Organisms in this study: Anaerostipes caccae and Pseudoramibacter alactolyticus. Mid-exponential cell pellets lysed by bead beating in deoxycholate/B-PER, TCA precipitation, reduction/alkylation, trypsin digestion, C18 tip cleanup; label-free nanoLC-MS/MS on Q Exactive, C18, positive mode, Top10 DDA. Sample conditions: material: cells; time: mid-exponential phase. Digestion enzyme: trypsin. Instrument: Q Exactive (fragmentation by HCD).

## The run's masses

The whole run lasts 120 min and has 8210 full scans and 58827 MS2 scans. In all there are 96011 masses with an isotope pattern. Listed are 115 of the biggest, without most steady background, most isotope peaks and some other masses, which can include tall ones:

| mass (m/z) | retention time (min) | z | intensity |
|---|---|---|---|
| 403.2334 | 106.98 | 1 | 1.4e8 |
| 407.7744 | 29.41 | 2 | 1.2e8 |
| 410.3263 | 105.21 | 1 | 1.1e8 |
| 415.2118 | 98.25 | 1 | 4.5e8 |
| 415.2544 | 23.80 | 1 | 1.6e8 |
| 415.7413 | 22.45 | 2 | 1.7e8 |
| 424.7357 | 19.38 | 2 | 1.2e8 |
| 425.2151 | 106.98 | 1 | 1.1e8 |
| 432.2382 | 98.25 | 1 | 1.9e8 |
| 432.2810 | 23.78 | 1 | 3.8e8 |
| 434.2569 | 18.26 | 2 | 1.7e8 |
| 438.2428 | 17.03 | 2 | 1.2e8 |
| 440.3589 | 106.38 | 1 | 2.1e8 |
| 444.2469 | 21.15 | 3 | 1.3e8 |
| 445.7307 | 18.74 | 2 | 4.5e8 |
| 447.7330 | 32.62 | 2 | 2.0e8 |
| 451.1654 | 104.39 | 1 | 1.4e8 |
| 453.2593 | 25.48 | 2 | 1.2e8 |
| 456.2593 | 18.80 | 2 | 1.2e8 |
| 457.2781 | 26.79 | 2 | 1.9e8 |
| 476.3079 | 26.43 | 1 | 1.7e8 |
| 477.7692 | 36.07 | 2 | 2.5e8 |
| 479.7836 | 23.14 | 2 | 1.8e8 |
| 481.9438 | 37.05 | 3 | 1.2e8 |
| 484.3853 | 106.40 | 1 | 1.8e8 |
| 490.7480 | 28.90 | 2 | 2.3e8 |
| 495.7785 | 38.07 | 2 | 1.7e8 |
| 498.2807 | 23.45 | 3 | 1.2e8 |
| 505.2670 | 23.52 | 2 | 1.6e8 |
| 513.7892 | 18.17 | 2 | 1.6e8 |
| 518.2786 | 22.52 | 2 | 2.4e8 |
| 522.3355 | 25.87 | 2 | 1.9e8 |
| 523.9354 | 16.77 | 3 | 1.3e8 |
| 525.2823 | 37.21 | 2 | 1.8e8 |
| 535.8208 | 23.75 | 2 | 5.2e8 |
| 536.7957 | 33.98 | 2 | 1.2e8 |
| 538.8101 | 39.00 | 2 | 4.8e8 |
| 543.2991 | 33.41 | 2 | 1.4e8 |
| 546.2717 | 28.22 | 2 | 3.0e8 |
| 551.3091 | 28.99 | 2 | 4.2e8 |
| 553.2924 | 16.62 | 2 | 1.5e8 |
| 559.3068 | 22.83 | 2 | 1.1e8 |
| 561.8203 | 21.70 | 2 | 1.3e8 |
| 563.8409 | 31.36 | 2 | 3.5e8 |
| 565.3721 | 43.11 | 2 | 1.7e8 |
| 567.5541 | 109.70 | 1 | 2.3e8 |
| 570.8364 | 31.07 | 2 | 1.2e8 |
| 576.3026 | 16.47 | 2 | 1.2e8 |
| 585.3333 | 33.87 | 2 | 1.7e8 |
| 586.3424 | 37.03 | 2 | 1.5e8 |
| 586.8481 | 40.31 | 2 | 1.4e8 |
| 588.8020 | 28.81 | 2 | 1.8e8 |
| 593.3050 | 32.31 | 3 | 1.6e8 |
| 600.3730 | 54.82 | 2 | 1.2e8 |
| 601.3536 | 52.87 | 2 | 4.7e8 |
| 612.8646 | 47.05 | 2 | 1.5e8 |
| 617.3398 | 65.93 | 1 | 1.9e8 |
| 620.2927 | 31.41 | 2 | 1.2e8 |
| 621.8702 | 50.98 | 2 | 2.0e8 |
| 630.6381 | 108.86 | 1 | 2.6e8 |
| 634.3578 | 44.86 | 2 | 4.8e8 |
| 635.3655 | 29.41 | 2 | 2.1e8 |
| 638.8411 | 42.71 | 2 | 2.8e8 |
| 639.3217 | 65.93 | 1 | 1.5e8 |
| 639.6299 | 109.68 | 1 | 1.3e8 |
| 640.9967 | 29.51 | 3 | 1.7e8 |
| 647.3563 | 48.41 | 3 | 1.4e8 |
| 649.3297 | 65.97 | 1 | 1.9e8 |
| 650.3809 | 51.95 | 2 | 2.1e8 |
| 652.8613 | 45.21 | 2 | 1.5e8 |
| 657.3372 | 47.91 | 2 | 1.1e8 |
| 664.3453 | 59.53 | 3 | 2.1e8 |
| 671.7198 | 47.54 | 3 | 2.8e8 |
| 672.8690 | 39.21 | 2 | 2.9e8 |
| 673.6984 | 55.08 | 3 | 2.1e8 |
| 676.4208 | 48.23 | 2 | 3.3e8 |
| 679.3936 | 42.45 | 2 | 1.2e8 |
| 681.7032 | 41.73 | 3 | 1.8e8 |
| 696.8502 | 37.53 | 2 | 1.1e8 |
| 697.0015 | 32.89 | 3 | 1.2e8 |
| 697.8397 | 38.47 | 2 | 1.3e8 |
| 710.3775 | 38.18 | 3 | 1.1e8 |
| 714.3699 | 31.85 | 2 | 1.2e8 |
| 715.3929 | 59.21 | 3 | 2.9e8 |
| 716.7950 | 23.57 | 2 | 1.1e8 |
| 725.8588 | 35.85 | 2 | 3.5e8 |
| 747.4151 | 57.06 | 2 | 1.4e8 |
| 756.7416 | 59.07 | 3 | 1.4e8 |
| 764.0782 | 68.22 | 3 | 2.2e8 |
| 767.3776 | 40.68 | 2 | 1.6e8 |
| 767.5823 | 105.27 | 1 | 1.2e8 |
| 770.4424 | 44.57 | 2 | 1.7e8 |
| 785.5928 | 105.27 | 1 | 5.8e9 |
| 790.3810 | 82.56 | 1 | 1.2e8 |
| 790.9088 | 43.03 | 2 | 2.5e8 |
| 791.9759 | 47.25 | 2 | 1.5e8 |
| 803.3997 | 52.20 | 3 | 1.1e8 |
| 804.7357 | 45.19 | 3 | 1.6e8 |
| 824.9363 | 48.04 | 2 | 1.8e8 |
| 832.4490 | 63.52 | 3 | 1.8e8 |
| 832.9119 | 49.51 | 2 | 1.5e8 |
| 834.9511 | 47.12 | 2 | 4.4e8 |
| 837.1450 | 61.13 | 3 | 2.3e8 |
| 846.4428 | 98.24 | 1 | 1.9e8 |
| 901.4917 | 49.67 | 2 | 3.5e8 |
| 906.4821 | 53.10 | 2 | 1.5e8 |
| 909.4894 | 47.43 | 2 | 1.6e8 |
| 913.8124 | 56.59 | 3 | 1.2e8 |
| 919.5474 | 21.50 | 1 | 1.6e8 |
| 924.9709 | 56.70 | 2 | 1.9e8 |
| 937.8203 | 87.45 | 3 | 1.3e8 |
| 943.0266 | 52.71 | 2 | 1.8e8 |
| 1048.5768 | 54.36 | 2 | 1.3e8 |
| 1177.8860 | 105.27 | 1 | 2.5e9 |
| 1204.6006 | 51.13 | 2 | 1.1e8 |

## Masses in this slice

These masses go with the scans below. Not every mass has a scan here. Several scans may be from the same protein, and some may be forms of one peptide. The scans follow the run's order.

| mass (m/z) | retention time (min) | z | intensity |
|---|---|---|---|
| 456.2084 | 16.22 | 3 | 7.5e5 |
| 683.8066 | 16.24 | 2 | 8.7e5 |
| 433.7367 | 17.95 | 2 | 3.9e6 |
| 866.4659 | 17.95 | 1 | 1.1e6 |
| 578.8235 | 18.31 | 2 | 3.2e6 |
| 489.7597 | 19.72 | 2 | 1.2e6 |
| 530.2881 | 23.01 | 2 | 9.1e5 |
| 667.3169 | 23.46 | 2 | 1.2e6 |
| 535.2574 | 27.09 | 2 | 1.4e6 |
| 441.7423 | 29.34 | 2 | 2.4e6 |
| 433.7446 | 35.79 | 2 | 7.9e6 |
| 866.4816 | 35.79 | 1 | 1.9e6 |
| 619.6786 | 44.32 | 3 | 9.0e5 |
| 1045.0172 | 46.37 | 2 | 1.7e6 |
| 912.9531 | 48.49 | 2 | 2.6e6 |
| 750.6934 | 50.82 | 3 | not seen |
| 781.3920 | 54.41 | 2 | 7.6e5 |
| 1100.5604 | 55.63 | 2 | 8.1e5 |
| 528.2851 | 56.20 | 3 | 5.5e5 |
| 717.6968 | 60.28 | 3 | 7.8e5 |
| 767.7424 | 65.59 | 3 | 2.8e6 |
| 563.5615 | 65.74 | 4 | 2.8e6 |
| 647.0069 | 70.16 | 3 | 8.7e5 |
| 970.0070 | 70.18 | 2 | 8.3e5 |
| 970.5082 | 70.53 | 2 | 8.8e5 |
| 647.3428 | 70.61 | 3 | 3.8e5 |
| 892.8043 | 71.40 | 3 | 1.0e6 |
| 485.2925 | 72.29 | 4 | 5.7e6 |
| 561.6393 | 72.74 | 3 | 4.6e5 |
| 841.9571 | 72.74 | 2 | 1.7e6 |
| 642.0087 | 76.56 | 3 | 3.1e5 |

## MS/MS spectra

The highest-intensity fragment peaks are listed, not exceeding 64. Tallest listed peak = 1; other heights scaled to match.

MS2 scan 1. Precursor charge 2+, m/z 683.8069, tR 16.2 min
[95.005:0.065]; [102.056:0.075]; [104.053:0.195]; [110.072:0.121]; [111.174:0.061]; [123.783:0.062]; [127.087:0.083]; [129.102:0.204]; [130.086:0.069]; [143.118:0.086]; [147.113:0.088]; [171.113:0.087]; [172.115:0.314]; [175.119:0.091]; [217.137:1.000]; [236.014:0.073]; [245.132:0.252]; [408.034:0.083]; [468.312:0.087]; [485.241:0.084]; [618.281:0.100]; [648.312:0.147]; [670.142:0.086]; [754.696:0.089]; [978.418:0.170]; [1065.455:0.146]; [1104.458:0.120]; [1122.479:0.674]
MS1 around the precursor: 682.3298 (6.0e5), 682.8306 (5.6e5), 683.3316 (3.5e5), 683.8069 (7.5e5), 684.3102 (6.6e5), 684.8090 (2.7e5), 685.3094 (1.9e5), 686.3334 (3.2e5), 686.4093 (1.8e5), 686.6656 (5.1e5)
Fragment annotation:
102.06 → imm. E
104.05 → imm. M
110.07 → imm. H
129.10 → y1-H2O
130.09 → y1-NH3
143.12 → int(IG-CO)
147.11 → y1
171.11 → int(IG)
217.14 → a2
245.13 → b2
485.24 → y4
618.28 → y11^2
648.31 → y5
978.42 → y8
1065.46 → y9
1104.46 → y10-H2O
1122.48 → y10
Peptide matches:
1. MIGSSNEYSNHK: 0.99

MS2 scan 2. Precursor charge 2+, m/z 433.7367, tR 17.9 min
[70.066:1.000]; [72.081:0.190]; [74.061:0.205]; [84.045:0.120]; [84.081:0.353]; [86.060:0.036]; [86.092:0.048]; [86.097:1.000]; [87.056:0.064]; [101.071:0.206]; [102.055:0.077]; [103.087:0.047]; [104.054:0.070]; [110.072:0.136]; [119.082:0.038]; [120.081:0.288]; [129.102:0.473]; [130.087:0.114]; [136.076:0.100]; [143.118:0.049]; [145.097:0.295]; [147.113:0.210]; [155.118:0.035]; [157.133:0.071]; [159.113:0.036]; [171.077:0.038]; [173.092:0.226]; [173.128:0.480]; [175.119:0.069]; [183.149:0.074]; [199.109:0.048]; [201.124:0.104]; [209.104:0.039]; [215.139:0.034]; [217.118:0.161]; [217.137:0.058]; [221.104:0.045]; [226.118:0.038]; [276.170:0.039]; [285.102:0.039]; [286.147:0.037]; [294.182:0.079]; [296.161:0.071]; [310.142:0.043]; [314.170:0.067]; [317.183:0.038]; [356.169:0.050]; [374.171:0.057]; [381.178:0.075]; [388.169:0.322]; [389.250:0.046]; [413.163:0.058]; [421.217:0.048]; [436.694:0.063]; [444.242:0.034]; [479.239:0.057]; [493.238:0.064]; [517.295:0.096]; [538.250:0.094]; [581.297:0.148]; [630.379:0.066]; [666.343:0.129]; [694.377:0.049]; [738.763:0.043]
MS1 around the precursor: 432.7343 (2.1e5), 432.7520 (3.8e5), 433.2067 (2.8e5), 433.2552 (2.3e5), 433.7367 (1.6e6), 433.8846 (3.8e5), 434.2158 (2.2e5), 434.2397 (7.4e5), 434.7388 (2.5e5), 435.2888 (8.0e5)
Fragment annotation:
84.05 → imm. E-H2O
84.08 → imm. K-NH3
86.10 → imm. L/I
102.06 → imm. E
120.08 → imm. F
129.10 → y1-H2O
130.09 → y1-NH3
147.11 → y1
173.13 → a2
201.12 → b2
276.17 → y2-H2O
294.18 → y2
444.24 → b4
538.25 → y4
666.34 → y5
Peptide matches:
1. SLKDEFK: 0.99

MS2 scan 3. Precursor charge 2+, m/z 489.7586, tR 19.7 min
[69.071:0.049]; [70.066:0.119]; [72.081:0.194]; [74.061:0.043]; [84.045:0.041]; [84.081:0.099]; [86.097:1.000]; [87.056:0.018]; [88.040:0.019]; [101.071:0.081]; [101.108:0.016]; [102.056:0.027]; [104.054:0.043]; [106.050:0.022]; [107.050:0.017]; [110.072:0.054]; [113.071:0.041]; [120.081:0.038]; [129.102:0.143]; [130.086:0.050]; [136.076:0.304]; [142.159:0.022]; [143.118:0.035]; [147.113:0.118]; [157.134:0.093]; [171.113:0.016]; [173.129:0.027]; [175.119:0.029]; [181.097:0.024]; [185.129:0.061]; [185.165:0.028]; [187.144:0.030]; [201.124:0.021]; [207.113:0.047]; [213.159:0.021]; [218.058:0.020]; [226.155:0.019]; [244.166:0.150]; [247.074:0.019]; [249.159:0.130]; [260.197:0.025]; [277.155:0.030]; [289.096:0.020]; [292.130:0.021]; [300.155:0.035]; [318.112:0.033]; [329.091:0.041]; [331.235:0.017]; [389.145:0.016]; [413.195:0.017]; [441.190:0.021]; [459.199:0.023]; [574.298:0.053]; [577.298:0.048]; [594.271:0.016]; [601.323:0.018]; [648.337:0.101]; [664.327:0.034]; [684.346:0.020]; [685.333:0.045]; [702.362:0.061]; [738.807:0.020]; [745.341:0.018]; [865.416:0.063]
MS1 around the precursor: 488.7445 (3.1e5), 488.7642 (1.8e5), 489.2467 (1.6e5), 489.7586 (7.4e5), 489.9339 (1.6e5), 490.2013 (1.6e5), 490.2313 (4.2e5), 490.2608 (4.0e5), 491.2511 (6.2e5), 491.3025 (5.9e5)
Fragment annotation:
70.07 → imm. P
84.05 → imm. Q-NH3
84.08 → imm. K-NH3
86.10 → imm. L/I
101.07 → imm. Q
101.11 → imm. K
129.10 → y1-H2O
130.09 → y1-NH3
136.08 → imm. Y
143.12 → int(GL-CO)
147.11 → y1
171.11 → int(GL)
218.06 → int(C(cam)G)
226.16 → y2-H2O
244.17 → y2
249.16 → a2
277.16 → b2
289.10 → int(QC(cam))
292.13 → int(YQ)
459.20 → int(QC(cam)GL)
574.30 → y5
685.33 → y6-NH3
702.36 → y6
865.42 → y7
Peptide matches:
1. IYQC(cam)GLPK: 0.98

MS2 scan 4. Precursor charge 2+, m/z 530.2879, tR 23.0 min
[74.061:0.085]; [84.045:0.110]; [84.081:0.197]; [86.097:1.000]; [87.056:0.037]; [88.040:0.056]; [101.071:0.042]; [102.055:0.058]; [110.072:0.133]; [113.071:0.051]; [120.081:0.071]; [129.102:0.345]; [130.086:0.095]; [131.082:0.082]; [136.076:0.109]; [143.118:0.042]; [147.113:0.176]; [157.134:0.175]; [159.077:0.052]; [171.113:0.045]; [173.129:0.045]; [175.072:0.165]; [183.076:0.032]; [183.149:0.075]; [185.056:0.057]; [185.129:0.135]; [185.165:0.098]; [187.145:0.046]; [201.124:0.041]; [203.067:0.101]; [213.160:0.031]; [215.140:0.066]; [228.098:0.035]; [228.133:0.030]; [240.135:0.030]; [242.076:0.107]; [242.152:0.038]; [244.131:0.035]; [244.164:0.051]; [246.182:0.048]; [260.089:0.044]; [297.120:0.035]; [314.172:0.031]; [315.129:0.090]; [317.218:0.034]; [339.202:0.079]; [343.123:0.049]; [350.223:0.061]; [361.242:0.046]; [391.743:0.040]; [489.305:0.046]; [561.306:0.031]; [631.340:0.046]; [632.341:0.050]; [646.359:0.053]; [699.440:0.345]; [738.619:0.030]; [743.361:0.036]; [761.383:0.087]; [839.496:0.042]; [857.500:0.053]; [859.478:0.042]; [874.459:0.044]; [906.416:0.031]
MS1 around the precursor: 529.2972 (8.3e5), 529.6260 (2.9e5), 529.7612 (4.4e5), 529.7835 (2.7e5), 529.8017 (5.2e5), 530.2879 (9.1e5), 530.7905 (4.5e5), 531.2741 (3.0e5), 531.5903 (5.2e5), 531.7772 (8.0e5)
Fragment annotation:
74.06 → imm. T
84.05 → imm. Q-NH3
84.08 → imm. K-NH3
86.10 → imm. L/I
88.04 → a1
101.07 → imm. Q
129.10 → y1-H2O
130.09 → y1-NH3
131.08 → int(GT-CO)
147.11 → y1
159.08 → int(GT)
175.07 → a2
185.06 → b2-H2O
187.15 → int(TL-CO)
203.07 → b2
215.14 → int(TL)
242.08 → b3-H2O
242.15 → int(LQ)
260.09 → b3
339.20 → int(PLQ)
343.12 → b4-H2O
350.22 → y6^2
361.24 → y3
391.74 → y7-H2O^2
489.31 → y4
699.44 → y6
839.50 → y8-H2O
857.50 → y8
Peptide matches:
1. DSGTPLQTLK: 0.99

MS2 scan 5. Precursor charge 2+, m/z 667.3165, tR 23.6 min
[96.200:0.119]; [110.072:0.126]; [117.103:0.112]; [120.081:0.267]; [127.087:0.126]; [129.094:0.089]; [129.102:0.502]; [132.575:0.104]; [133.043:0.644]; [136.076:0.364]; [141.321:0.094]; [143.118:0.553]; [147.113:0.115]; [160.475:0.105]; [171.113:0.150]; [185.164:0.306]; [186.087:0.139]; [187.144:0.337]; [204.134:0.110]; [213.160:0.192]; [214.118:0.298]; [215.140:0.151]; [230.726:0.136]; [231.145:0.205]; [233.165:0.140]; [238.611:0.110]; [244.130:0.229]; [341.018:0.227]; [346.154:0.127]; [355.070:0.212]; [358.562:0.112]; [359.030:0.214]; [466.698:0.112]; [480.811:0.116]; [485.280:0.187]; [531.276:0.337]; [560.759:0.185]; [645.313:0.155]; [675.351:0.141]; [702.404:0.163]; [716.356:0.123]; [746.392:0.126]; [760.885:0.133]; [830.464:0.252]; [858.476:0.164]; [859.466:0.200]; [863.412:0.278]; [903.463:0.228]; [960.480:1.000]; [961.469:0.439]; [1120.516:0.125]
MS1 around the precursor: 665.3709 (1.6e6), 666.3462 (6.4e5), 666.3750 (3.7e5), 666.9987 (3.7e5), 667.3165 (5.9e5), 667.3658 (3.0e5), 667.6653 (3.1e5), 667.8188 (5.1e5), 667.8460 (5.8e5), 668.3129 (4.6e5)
Fragment annotation:
120.08 → imm. F
129.10 → y1-H2O
133.04 → imm. C(cam)
147.11 → y1
214.12 → b3
531.28 → y5
560.76 → y10^2
645.31 → y6
716.36 → y7
863.41 → y8
960.48 → y9
1120.52 → y10
Peptide matches:
1. GGVC(cam)PFANPEGTK: 0.99

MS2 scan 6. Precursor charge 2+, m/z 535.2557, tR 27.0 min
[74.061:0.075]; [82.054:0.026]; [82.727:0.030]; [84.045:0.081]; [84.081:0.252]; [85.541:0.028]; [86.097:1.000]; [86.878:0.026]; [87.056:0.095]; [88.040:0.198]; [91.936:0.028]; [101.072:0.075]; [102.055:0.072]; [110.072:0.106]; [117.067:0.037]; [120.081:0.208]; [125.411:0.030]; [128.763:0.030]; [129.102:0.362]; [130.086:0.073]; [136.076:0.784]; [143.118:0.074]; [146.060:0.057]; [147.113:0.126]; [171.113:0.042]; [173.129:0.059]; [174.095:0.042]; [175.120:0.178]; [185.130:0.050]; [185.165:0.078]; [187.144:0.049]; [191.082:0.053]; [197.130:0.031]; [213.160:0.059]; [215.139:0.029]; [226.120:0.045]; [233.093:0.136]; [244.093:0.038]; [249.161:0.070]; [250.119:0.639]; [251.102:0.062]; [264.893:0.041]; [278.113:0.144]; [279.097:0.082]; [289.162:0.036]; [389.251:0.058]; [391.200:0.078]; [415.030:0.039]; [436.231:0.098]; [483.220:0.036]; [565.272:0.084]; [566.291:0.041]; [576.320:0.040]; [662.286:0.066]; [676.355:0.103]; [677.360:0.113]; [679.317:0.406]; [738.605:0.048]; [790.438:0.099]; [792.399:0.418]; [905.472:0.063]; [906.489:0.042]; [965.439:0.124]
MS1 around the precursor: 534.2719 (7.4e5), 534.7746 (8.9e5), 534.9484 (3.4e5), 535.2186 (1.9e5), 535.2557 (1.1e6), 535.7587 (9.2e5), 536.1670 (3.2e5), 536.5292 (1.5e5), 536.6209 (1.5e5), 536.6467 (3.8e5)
Fragment annotation:
84.05 → imm. E-H2O
86.10 → imm. L/I
87.06 → a1
102.06 → imm. E
120.08 → imm. F
136.08 → imm. Y
175.12 → y1
244.09 → int(NE)
250.12 → a2
278.11 → b2
289.16 → y2
391.20 → b3
436.23 → y3
565.27 → y4
662.29 → y5-NH3
679.32 → y5
792.40 → y6
Peptide matches:
1. NYLNEFNR: 0.99

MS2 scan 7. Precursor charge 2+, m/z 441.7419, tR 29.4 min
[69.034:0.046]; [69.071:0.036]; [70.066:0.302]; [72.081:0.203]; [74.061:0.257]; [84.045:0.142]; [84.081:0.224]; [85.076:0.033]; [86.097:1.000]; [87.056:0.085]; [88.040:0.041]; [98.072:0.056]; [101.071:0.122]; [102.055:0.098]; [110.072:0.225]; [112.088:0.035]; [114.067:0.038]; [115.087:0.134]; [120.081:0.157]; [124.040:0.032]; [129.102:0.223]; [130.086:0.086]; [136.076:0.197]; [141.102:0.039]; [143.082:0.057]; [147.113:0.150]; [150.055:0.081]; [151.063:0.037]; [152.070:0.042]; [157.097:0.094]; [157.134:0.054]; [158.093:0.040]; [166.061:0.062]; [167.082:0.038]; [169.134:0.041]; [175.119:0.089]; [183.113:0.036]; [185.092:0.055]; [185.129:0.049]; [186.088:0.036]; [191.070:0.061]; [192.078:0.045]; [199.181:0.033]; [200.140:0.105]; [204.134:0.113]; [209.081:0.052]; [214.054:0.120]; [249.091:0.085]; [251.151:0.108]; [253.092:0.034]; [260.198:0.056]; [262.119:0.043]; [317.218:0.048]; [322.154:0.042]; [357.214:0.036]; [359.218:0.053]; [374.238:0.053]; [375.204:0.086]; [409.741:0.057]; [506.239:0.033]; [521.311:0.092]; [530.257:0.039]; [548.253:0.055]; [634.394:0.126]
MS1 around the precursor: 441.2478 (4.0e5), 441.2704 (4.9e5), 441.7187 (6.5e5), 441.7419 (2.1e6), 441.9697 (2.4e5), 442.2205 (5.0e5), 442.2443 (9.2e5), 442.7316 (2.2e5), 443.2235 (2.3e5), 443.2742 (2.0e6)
Fragment annotation:
74.06 → a1
84.08 → imm. K-NH3
86.10 → imm. L/I
87.06 → imm. N
120.08 → imm. F
129.10 → y1-H2O
130.09 → y1-NH3
147.11 → y1
185.09 → b2-CH4SO
249.09 → b2
260.20 → y2
357.21 → y3-NH3
374.24 → y3
375.20 → int(LFN)
409.74 → precursor-CH4SO^2
521.31 → y4
634.39 → y5
Peptide matches:
1. TM(ox)LFNIK: 0.99

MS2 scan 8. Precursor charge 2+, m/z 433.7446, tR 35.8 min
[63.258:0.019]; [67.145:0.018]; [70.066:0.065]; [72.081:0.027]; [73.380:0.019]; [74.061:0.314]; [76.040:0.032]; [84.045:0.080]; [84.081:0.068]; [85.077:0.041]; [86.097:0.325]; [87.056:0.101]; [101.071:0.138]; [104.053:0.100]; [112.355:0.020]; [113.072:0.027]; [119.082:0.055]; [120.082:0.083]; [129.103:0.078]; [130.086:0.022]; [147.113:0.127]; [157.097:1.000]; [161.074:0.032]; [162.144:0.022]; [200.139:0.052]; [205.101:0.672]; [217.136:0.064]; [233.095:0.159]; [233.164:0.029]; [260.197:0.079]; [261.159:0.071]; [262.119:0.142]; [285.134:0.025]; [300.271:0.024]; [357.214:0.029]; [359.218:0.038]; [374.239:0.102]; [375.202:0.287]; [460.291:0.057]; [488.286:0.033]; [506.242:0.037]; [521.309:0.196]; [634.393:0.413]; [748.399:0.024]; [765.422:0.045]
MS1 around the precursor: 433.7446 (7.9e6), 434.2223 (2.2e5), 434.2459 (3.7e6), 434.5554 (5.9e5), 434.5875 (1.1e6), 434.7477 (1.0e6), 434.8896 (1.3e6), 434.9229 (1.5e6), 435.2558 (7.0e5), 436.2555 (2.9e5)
Compared with scan 7, the neutral mass is about 15.99 Da lighter. Recurring here: that scan's y1, y2, y3, y4 and y5. Moved by the same mass: scan 7's b2 to 233.10.
Fragment annotation:
74.06 → a1
84.08 → imm. K-NH3
86.10 → imm. L/I
87.06 → imm. N
104.05 → imm. M
120.08 → imm. F
129.10 → y1-H2O
130.09 → y1-NH3
147.11 → y1
205.10 → a2
233.10 → b2
260.20 → y2
261.16 → y4^2
262.12 → int(FN)
357.21 → y3-NH3
374.24 → y3
375.20 → int(LFN)
488.29 → int(LFNI)
506.24 → int(MLFN)
521.31 → y4
634.39 → y5
748.40 → y6-NH3
Peptide matches:
1. TMLFNIK: 0.99

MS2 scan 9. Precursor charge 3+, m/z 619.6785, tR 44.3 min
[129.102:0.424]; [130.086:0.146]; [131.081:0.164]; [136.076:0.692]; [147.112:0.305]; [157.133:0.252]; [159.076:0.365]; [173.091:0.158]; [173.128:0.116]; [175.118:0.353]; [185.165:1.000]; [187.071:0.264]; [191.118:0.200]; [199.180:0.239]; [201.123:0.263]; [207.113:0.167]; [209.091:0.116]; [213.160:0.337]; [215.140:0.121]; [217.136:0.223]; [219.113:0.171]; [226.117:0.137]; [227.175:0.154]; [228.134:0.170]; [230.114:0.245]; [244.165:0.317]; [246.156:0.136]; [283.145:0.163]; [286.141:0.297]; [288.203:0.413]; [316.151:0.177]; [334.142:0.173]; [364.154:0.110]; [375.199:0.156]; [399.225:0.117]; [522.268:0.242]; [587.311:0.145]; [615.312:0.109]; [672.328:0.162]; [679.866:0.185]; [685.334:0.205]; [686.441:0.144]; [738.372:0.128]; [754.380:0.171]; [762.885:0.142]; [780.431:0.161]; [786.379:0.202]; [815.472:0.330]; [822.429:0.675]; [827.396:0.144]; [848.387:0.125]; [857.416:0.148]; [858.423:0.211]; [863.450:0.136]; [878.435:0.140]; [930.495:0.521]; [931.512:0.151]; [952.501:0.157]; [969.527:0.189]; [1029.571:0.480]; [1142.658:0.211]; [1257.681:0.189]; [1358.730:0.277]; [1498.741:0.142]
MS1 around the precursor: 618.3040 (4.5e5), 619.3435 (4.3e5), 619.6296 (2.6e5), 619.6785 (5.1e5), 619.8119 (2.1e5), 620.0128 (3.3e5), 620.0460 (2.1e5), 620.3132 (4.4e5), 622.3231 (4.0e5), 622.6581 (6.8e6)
Fragment annotation:
129.10 → y1-H2O
130.09 → y1-NH3
147.11 → y1
185.17 → a2
213.16 → b2
286.14 → int(VGE)
316.15 → int(VTD)
399.23 → b4
679.87 → y12^2
686.44 → y6
815.47 → y7
822.43 → y15^2
863.45 → y16-NH3^2
930.50 → y8
1029.57 → y9
1142.66 → y10
1257.68 → y11
1358.73 → y12
Peptide matches:
1. LVGEVTDIVDEGNRLVK picked at isotope +1: 0.99

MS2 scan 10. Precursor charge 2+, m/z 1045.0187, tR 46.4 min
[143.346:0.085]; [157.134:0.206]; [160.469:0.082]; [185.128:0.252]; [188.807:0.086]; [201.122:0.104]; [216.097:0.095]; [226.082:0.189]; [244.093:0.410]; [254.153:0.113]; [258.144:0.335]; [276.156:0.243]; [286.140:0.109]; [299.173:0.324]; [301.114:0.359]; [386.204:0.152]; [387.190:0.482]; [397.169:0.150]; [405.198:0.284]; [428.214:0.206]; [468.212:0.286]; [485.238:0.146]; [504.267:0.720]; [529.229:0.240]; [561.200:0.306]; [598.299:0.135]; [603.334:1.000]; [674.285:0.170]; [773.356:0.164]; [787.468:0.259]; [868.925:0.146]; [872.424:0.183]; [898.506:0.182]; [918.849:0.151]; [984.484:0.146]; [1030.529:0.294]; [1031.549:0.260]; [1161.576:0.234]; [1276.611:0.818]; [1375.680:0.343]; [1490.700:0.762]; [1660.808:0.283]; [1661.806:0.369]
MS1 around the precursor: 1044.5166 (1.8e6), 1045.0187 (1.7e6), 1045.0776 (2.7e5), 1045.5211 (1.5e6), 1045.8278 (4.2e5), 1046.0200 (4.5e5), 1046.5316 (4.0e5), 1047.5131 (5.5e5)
Fragment annotation: nothing assigned
Peptide matches: unidentified

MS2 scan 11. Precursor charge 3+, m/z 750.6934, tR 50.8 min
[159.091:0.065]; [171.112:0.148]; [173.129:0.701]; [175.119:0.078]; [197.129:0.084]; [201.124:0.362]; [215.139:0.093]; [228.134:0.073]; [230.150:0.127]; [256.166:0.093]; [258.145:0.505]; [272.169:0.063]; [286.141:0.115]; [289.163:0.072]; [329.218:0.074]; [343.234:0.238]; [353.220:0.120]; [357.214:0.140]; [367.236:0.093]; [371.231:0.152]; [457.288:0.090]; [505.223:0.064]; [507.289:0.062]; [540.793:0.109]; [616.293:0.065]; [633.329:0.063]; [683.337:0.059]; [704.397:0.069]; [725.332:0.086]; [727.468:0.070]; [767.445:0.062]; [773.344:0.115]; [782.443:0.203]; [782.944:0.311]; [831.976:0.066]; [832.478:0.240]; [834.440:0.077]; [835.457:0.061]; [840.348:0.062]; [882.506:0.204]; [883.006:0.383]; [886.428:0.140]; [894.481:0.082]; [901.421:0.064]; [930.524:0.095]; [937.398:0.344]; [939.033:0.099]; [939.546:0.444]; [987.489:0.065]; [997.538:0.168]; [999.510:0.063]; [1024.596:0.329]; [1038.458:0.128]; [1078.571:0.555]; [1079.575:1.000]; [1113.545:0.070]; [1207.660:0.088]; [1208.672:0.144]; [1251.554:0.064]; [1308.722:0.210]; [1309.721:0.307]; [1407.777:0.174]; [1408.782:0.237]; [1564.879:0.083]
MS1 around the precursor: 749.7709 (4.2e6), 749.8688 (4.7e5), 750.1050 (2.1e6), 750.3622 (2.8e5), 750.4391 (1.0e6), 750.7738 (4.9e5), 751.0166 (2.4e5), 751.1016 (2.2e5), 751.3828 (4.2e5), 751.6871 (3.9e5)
Fragment annotation:
175.12 → y1
289.16 → y3
725.33 → y7
773.34 → b7
840.35 → y8
886.43 → b8
937.40 → y9
999.51 → b9
1038.46 → y10
1113.55 → b10
1251.55 → y12
Peptide matches:
1. NHGYIMGILNVTPDSFSDGGR: 0.90

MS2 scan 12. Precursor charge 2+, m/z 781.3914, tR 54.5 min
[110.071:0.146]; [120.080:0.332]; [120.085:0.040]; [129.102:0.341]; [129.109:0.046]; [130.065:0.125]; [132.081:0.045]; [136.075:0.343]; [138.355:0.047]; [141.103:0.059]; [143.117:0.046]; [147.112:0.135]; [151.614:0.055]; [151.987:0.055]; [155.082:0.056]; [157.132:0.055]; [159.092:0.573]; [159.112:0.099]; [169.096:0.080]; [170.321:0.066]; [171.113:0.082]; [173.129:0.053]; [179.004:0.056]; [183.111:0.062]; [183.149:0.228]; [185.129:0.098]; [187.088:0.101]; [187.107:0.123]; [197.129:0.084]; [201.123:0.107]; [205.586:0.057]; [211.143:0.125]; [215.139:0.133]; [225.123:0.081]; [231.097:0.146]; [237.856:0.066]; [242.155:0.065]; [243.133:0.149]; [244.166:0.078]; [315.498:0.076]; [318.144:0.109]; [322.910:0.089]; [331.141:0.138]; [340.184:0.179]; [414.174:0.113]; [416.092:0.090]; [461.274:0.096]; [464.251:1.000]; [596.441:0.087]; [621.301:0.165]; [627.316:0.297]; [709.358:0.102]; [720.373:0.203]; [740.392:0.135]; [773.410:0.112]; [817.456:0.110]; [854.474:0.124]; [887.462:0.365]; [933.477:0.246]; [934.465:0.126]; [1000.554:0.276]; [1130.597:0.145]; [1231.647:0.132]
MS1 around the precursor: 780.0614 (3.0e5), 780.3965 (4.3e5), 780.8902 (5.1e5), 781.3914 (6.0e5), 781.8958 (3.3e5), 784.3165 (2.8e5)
Fragment annotation:
120.08 → imm. F
129.10 → y1-H2O
136.08 → imm. Y
147.11 → y1
155.08 → int(PG)
159.09 → imm. W
215.14 → int(EI-CO)
225.12 → int(EI-H2O)
231.10 → int(TE)
243.13 → int(EI)
318.14 → int(YPG)
331.14 → b3
414.17 → b4-H2O
464.25 → y4
627.32 → y5
740.39 → y6
887.46 → y7
934.47 → b8
1000.55 → y8
Peptide matches:
1. SGWTEIFIYPGYK picked at isotope +1: 0.99

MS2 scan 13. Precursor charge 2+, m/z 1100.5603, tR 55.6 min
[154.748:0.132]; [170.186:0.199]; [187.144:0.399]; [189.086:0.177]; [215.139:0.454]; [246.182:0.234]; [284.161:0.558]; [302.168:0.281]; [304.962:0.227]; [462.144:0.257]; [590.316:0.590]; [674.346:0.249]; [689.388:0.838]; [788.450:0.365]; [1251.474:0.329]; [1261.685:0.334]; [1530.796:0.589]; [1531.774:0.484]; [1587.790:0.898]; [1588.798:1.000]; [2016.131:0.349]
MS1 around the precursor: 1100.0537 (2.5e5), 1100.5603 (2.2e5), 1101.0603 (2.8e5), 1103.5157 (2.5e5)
Fragment annotation:
187.14 → a2
215.14 → b2
246.18 → y2
284.16 → b3-H2O
302.17 → b3
590.32 → y6
689.39 → y7
788.45 → y8
1261.69 → y12
1530.80 → y15
1587.79 → y16
1588.80 → y16 13C
Peptide matches:
1. TLSFYGPDGSC(cam)ILVVTAGDVK picked at isotope +1: 0.90

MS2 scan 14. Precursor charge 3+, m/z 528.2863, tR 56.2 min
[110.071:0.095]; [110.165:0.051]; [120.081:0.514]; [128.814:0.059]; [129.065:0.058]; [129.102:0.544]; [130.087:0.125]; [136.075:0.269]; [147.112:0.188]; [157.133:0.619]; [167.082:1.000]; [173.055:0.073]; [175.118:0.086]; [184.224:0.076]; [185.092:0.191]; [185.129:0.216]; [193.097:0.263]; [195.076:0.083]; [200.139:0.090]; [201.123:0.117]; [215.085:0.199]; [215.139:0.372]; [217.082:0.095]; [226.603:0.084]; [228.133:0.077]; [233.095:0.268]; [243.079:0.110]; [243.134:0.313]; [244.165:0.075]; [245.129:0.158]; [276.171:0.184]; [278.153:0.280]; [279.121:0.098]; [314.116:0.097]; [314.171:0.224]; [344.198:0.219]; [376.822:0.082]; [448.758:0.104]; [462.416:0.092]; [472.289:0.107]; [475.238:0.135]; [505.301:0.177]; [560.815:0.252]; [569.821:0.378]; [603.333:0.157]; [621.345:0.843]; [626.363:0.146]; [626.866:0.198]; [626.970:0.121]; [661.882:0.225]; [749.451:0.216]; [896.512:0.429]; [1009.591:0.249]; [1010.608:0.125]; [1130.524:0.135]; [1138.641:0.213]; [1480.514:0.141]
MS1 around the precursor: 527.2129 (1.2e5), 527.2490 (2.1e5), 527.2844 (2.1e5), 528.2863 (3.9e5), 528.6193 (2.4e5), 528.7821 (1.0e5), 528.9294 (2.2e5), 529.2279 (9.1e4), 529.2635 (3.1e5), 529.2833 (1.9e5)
Fragment annotation:
120.08 → imm. F
129.10 → y1-H2O
130.09 → y1-NH3
147.11 → y1
233.10 → a2
243.08 → b2-H2O
278.15 → y2
314.12 → b3-H2O
314.17 → int(AIE)
344.20 → int(PFV)
448.76 → y7^2
475.24 → int(PFVM)
505.30 → y8^2
560.82 → y9-H2O^2
569.82 → y9^2
621.35 → y5
626.36 → y10^2
626.87 → y10^2 13C
661.88 → y11^2
896.51 → y7
1009.59 → y8
1138.64 → y9
Peptide matches:
1. EMAIELFKPFVMK: 0.99

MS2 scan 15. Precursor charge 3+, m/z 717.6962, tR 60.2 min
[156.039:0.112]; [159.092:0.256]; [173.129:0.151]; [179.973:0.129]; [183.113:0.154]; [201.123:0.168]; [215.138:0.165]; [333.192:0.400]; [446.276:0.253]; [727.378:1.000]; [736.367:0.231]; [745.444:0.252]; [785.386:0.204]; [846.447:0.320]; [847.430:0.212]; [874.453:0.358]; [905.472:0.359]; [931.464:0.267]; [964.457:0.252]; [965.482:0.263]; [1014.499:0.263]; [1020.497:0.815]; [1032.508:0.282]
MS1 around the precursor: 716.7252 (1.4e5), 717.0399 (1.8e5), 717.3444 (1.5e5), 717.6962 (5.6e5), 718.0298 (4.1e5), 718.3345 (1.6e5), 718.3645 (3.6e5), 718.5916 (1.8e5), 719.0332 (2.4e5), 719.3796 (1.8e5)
Fragment annotation:
159.09 → imm. W
173.13 → int(TV-CO)
183.11 → int(TV-H2O)
201.12 → int(TV)
333.19 → y2
446.28 → y3
727.38 → b7
745.44 → y5
905.47 → y6
931.46 → b9
1014.50 → b10-H2O
1020.50 → y7
1032.51 → b10
Peptide matches:
1. AERGELAFGTVDC(cam)WLLWK: 0.99

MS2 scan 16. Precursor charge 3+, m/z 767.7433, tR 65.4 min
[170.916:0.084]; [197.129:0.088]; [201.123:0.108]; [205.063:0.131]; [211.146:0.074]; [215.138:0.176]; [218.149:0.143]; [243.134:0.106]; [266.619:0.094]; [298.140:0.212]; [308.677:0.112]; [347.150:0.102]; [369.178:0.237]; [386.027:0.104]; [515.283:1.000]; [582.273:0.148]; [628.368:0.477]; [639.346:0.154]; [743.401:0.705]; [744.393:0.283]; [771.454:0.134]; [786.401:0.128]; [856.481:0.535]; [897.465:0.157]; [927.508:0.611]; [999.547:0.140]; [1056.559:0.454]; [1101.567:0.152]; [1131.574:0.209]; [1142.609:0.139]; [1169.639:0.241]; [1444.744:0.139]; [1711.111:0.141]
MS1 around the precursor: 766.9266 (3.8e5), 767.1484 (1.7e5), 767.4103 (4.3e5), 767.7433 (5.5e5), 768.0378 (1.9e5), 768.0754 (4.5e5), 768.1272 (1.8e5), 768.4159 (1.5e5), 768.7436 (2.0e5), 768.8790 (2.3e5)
Fragment annotation:
201.12 → y2-NH3
205.06 → int(GM(ox))
211.15 → int(LP)
215.14 → int(EL-CO)
218.15 → y2
243.13 → int(EL)
298.14 → int(PAE)
369.18 → int(PAEA)
515.28 → y5
628.37 → y6
743.40 → y7
856.48 → y8
927.51 → y9
1056.56 → y10
1131.57 → b11
1169.64 → y11
1444.74 → b14
Peptide matches:
1. VGM(ox)GAESIKELLEAIDLPAEAK picked at isotope +1: 0.90

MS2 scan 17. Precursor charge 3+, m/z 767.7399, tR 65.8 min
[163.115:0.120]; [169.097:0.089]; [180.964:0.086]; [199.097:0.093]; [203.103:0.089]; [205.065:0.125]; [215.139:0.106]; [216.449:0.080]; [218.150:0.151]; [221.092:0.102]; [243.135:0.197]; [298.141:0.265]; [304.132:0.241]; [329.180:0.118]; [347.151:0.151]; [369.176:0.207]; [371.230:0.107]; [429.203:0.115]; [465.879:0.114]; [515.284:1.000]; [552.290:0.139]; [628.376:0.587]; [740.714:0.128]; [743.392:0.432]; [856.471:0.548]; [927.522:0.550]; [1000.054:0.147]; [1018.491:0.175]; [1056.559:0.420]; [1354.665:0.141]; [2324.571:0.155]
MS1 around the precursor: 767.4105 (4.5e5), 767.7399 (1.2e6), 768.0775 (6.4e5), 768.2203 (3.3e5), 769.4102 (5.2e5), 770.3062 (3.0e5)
Fragment annotation:
169.10 → int(PA)
205.07 → int(GM(ox))
215.14 → int(EL-CO)
218.15 → y2
243.14 → int(EL)
298.14 → int(PAE)
304.13 → b3
329.18 → y3-H2O
369.18 → int(PAEA)
371.23 → int(IKE)
515.28 → y5
628.38 → y6
743.39 → y7
856.47 → y8
927.52 → y9
1018.49 → b10
1056.56 → y10
Peptide matches:
1. VGM(ox)GAESIKELLEAIDLPAEAK picked at isotope +1: 0.90

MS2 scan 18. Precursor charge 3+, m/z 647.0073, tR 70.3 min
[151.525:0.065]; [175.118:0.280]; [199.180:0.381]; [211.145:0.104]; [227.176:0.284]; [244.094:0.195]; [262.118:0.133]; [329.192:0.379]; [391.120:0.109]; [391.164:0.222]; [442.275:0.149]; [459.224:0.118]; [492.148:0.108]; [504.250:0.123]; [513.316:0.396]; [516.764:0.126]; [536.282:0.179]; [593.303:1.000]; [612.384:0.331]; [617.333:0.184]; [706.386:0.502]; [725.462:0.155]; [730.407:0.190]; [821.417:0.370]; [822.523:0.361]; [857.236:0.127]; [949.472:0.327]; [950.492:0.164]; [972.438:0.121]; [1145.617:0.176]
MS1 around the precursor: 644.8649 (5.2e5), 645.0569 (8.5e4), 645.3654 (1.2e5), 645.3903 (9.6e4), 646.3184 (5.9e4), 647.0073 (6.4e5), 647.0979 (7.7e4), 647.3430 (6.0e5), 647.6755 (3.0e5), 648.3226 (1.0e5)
Fragment annotation:
175.12 → y1
199.18 → a2
227.18 → b2
244.09 → int(NE)
262.12 → int(FN)
536.28 → y4
593.30 → y5
617.33 → b5
706.39 → y6
730.41 → b6
821.42 → y7
949.47 → y8
Peptide matches:
1. ILFNEIIM(ox)QDLGFVDR: 0.99

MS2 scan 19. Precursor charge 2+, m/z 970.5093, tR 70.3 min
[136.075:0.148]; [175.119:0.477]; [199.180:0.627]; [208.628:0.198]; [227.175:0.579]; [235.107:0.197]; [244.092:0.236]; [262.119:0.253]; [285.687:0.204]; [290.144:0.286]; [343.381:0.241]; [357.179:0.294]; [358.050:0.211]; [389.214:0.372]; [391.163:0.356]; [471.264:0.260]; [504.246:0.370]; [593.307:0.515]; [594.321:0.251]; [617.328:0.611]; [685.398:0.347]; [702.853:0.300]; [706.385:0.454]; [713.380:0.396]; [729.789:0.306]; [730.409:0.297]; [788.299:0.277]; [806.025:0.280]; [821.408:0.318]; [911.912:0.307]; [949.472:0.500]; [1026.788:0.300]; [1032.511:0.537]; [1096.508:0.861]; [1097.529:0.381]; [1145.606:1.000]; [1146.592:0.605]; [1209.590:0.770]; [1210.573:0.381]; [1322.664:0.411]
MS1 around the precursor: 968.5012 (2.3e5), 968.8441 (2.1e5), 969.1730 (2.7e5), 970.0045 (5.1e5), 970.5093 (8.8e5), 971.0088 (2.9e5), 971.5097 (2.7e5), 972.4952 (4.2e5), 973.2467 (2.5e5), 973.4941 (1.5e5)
Fragment annotation:
175.12 → y1
199.18 → a2
227.18 → b2
244.09 → int(NE)
262.12 → int(FN)
290.14 → y2
389.21 → y3
391.16 → int(FNE)
471.26 → b4-NH3
504.25 → int(LFNE)
593.31 → y5
617.33 → b5
706.39 → y6
713.38 → b6-NH3
730.41 → b6
821.41 → y7
949.47 → y8
1032.51 → y9-CH4SO
1096.51 → y9
1209.59 → y10
1322.66 → y11
Peptide matches:
1. ILFNEIIM(ox)QDLGFVDR picked at isotope +1: 0.99

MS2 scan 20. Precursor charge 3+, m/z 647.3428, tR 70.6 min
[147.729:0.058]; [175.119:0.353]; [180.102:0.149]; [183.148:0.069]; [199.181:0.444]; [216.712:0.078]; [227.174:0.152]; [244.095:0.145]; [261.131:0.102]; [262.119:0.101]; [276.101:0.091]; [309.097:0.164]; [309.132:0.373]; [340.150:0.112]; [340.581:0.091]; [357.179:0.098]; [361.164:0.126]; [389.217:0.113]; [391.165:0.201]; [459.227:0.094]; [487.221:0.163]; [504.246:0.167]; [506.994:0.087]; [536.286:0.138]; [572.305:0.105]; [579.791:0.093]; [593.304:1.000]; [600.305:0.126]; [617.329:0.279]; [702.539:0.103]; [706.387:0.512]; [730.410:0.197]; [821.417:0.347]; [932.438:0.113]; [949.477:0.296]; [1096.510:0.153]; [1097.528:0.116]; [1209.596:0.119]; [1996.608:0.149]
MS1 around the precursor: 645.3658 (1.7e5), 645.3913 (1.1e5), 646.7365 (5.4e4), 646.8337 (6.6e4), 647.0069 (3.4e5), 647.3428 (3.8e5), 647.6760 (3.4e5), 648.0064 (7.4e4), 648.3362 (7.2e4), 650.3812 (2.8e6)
Fragment annotation:
175.12 → y1
199.18 → a2
227.17 → b2
244.10 → int(NE)
262.12 → int(FN)
276.10 → int(M(ox)Q)
357.18 → int(NEI)
389.22 → y3
391.17 → int(FNE)
504.25 → int(LFNE)
536.29 → y4
593.30 → y5
600.31 → b5-NH3
617.33 → b5
706.39 → y6
730.41 → b6
821.42 → y7
932.44 → y8-NH3
949.48 → y8
1096.51 → y9
1209.60 → y10
Peptide matches:
1. ILFNEIIM(ox)QDLGFVDR picked at isotope +1: 0.99

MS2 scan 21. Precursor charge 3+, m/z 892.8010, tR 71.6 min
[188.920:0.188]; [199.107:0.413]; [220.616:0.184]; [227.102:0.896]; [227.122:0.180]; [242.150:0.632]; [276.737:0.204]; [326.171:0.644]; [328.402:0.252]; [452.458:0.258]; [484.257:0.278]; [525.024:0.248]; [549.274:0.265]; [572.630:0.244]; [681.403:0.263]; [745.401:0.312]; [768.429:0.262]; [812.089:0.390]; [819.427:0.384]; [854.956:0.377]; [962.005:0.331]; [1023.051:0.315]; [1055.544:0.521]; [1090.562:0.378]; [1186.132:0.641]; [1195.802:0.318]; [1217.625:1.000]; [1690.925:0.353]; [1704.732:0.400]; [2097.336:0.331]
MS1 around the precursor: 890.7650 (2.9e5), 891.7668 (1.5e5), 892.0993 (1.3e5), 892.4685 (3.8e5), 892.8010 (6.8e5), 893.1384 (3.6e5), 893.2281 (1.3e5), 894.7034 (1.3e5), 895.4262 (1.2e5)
Fragment annotation:
242.15 → b2
326.17 → int(PEV)
681.40 → y6-CH4SO
745.40 → y6
812.09 → y20^3
854.96 → y14^2
962.01 → y16^2
1055.54 → b18-NH3^2
1217.63 → y20^2
Peptide matches:
1. LQPEVWDVLEDVIKEHPVM(ox)LNR picked at isotope +1: 0.55

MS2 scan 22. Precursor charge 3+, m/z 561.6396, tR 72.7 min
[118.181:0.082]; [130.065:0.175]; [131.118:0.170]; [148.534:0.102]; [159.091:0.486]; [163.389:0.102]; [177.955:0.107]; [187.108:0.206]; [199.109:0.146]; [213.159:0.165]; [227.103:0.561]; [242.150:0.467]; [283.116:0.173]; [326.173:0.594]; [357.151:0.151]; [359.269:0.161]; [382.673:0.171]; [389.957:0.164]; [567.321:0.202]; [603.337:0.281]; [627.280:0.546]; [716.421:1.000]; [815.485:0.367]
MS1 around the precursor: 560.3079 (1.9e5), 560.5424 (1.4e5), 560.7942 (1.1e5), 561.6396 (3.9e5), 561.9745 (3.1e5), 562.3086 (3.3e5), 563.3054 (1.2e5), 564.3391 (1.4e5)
Fragment annotation:
159.09 → imm. W
199.11 → int(PE-CO)
213.16 → int(VL)
227.10 → int(PE)
242.15 → b2
326.17 → int(PEV)
359.27 → y3
567.32 → b5
603.34 → y5
627.28 → int(PEVWD)
716.42 → y6
815.49 → y7
Peptide matches:
1. LQPEVWDVLEDVIK: 0.90

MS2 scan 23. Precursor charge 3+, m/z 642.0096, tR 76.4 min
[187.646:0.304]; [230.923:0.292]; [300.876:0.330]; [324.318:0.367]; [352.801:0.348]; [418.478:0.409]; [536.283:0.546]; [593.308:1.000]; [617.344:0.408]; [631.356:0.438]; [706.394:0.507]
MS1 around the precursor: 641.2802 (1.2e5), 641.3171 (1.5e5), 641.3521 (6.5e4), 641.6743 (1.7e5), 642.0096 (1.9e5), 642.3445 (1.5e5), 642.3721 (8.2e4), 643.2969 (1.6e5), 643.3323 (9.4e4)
Fragment annotation:
536.28 → y4
593.31 → y5
706.39 → y6
Peptide matches:
1. ILFNEIIMQDLGFVDR picked at isotope +1: 0.60

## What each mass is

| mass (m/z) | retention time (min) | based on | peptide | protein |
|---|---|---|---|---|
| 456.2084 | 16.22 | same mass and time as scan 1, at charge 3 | MIGSSNEYSNHK | rpoC |
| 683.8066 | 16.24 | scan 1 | MIGSSNEYSNHK | rpoC |
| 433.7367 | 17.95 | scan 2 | SLKDEFK | rpoC |
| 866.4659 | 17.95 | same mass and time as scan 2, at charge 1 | SLKDEFK | rpoC |
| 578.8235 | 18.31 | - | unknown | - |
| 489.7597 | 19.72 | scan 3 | IYQC(cam)GLPK | rpoC |
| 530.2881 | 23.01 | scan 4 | DSGTPLQTLK | glpK |
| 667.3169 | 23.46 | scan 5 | GGVC(cam)PFANPEGTK | YbaK/proline--tRNA ligase associated domain protein (B0MCJ3) |
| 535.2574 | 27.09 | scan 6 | NYLNEFNR | YbaK/proline--tRNA ligase associated domain protein (B0MCJ3) |
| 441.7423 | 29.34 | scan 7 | TM(ox)LFNIK | glpK |
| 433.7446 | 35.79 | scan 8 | TMLFNIK | glpK |
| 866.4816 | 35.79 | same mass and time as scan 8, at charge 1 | TMLFNIK | glpK |
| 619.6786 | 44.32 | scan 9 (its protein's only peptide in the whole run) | LVGEVTDIVDEGNRLVK picked at isotope +1 | queA (rests on one peptide) |
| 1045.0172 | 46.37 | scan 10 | unknown | - |
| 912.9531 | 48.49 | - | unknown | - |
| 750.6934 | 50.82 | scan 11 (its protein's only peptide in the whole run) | NHGYIMGILNVTPDSFSDGGR | folP (rests on one peptide) |
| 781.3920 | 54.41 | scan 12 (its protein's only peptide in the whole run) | SGWTEIFIYPGYK picked at isotope +1 | queA (rests on one peptide) |
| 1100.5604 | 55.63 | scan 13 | TLSFYGPDGSC(cam)ILVVTAGDVK picked at isotope +1 | YbaK/proline--tRNA ligase associated domain protein (B0MCJ3) |
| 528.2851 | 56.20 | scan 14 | EMAIELFKPFVMK | rpoC |
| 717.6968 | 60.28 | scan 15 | AERGELAFGTVDC(cam)WLLWK | glpK |
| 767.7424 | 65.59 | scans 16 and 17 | VGM(ox)GAESIKELLEAIDLPAEAK picked at isotope +1 | rpoC |
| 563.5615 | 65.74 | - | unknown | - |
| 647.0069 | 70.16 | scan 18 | ILFNEIIM(ox)QDLGFVDR | rpoC |
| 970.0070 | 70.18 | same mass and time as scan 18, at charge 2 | ILFNEIIM(ox)QDLGFVDR | rpoC |
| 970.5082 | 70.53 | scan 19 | ILFNEIIM(ox)QDLGFVDR picked at isotope +1 | rpoC |
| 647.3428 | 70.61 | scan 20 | ILFNEIIM(ox)QDLGFVDR picked at isotope +1 | rpoC |
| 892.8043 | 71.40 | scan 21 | LQPEVWDVLEDVIKEHPVM(ox)LNR picked at isotope +1 (uncertain) | rpoC, if the peptide is right |
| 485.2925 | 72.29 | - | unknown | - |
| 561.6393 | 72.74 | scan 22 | LQPEVWDVLEDVIK | rpoC |
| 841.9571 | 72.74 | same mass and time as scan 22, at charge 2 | LQPEVWDVLEDVIK | rpoC |
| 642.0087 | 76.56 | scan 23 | ILFNEIIMQDLGFVDR picked at isotope +1 (uncertain) | rpoC, if the peptide is right |

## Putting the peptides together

- Scans 1, 2, 3, 14, 16, 17, 18, 19, 20 and 22: 7 peptides of DNA-directed RNA polymerase subunit beta' (rpoC, B0MHE6, Anaerostipes caccae). These scans cover residues 1-12, 176-204, 360-380, 401-414 and 570-585 of its 1191 residues. Scans 21 and 23 may belong here too.
- Scans 4, 7, 8 and 15: 3 peptides of Glycerol kinase (glpK, E6MJW5, Pseudoramibacter alactolyticus). These scans cover residues 155-172, 189-195 and 396-405 of its 502 residues.
- Scans 5, 6 and 13: 3 peptides of YbaK/proline--tRNA ligase associated domain protein (ANACAC_01284, B0MCJ3, Anaerostipes caccae). These scans cover residues 11-18, 49-69 and 100-112 of its 163 residues.
- Scans 9 and 12: 2 peptides of S-adenosylmethionine:tRNA ribosyltransferase-isomerase (queA, B0MJ32, Anaerostipes caccae). These scans cover residues 131-147 and 290-302 of its 357 residues.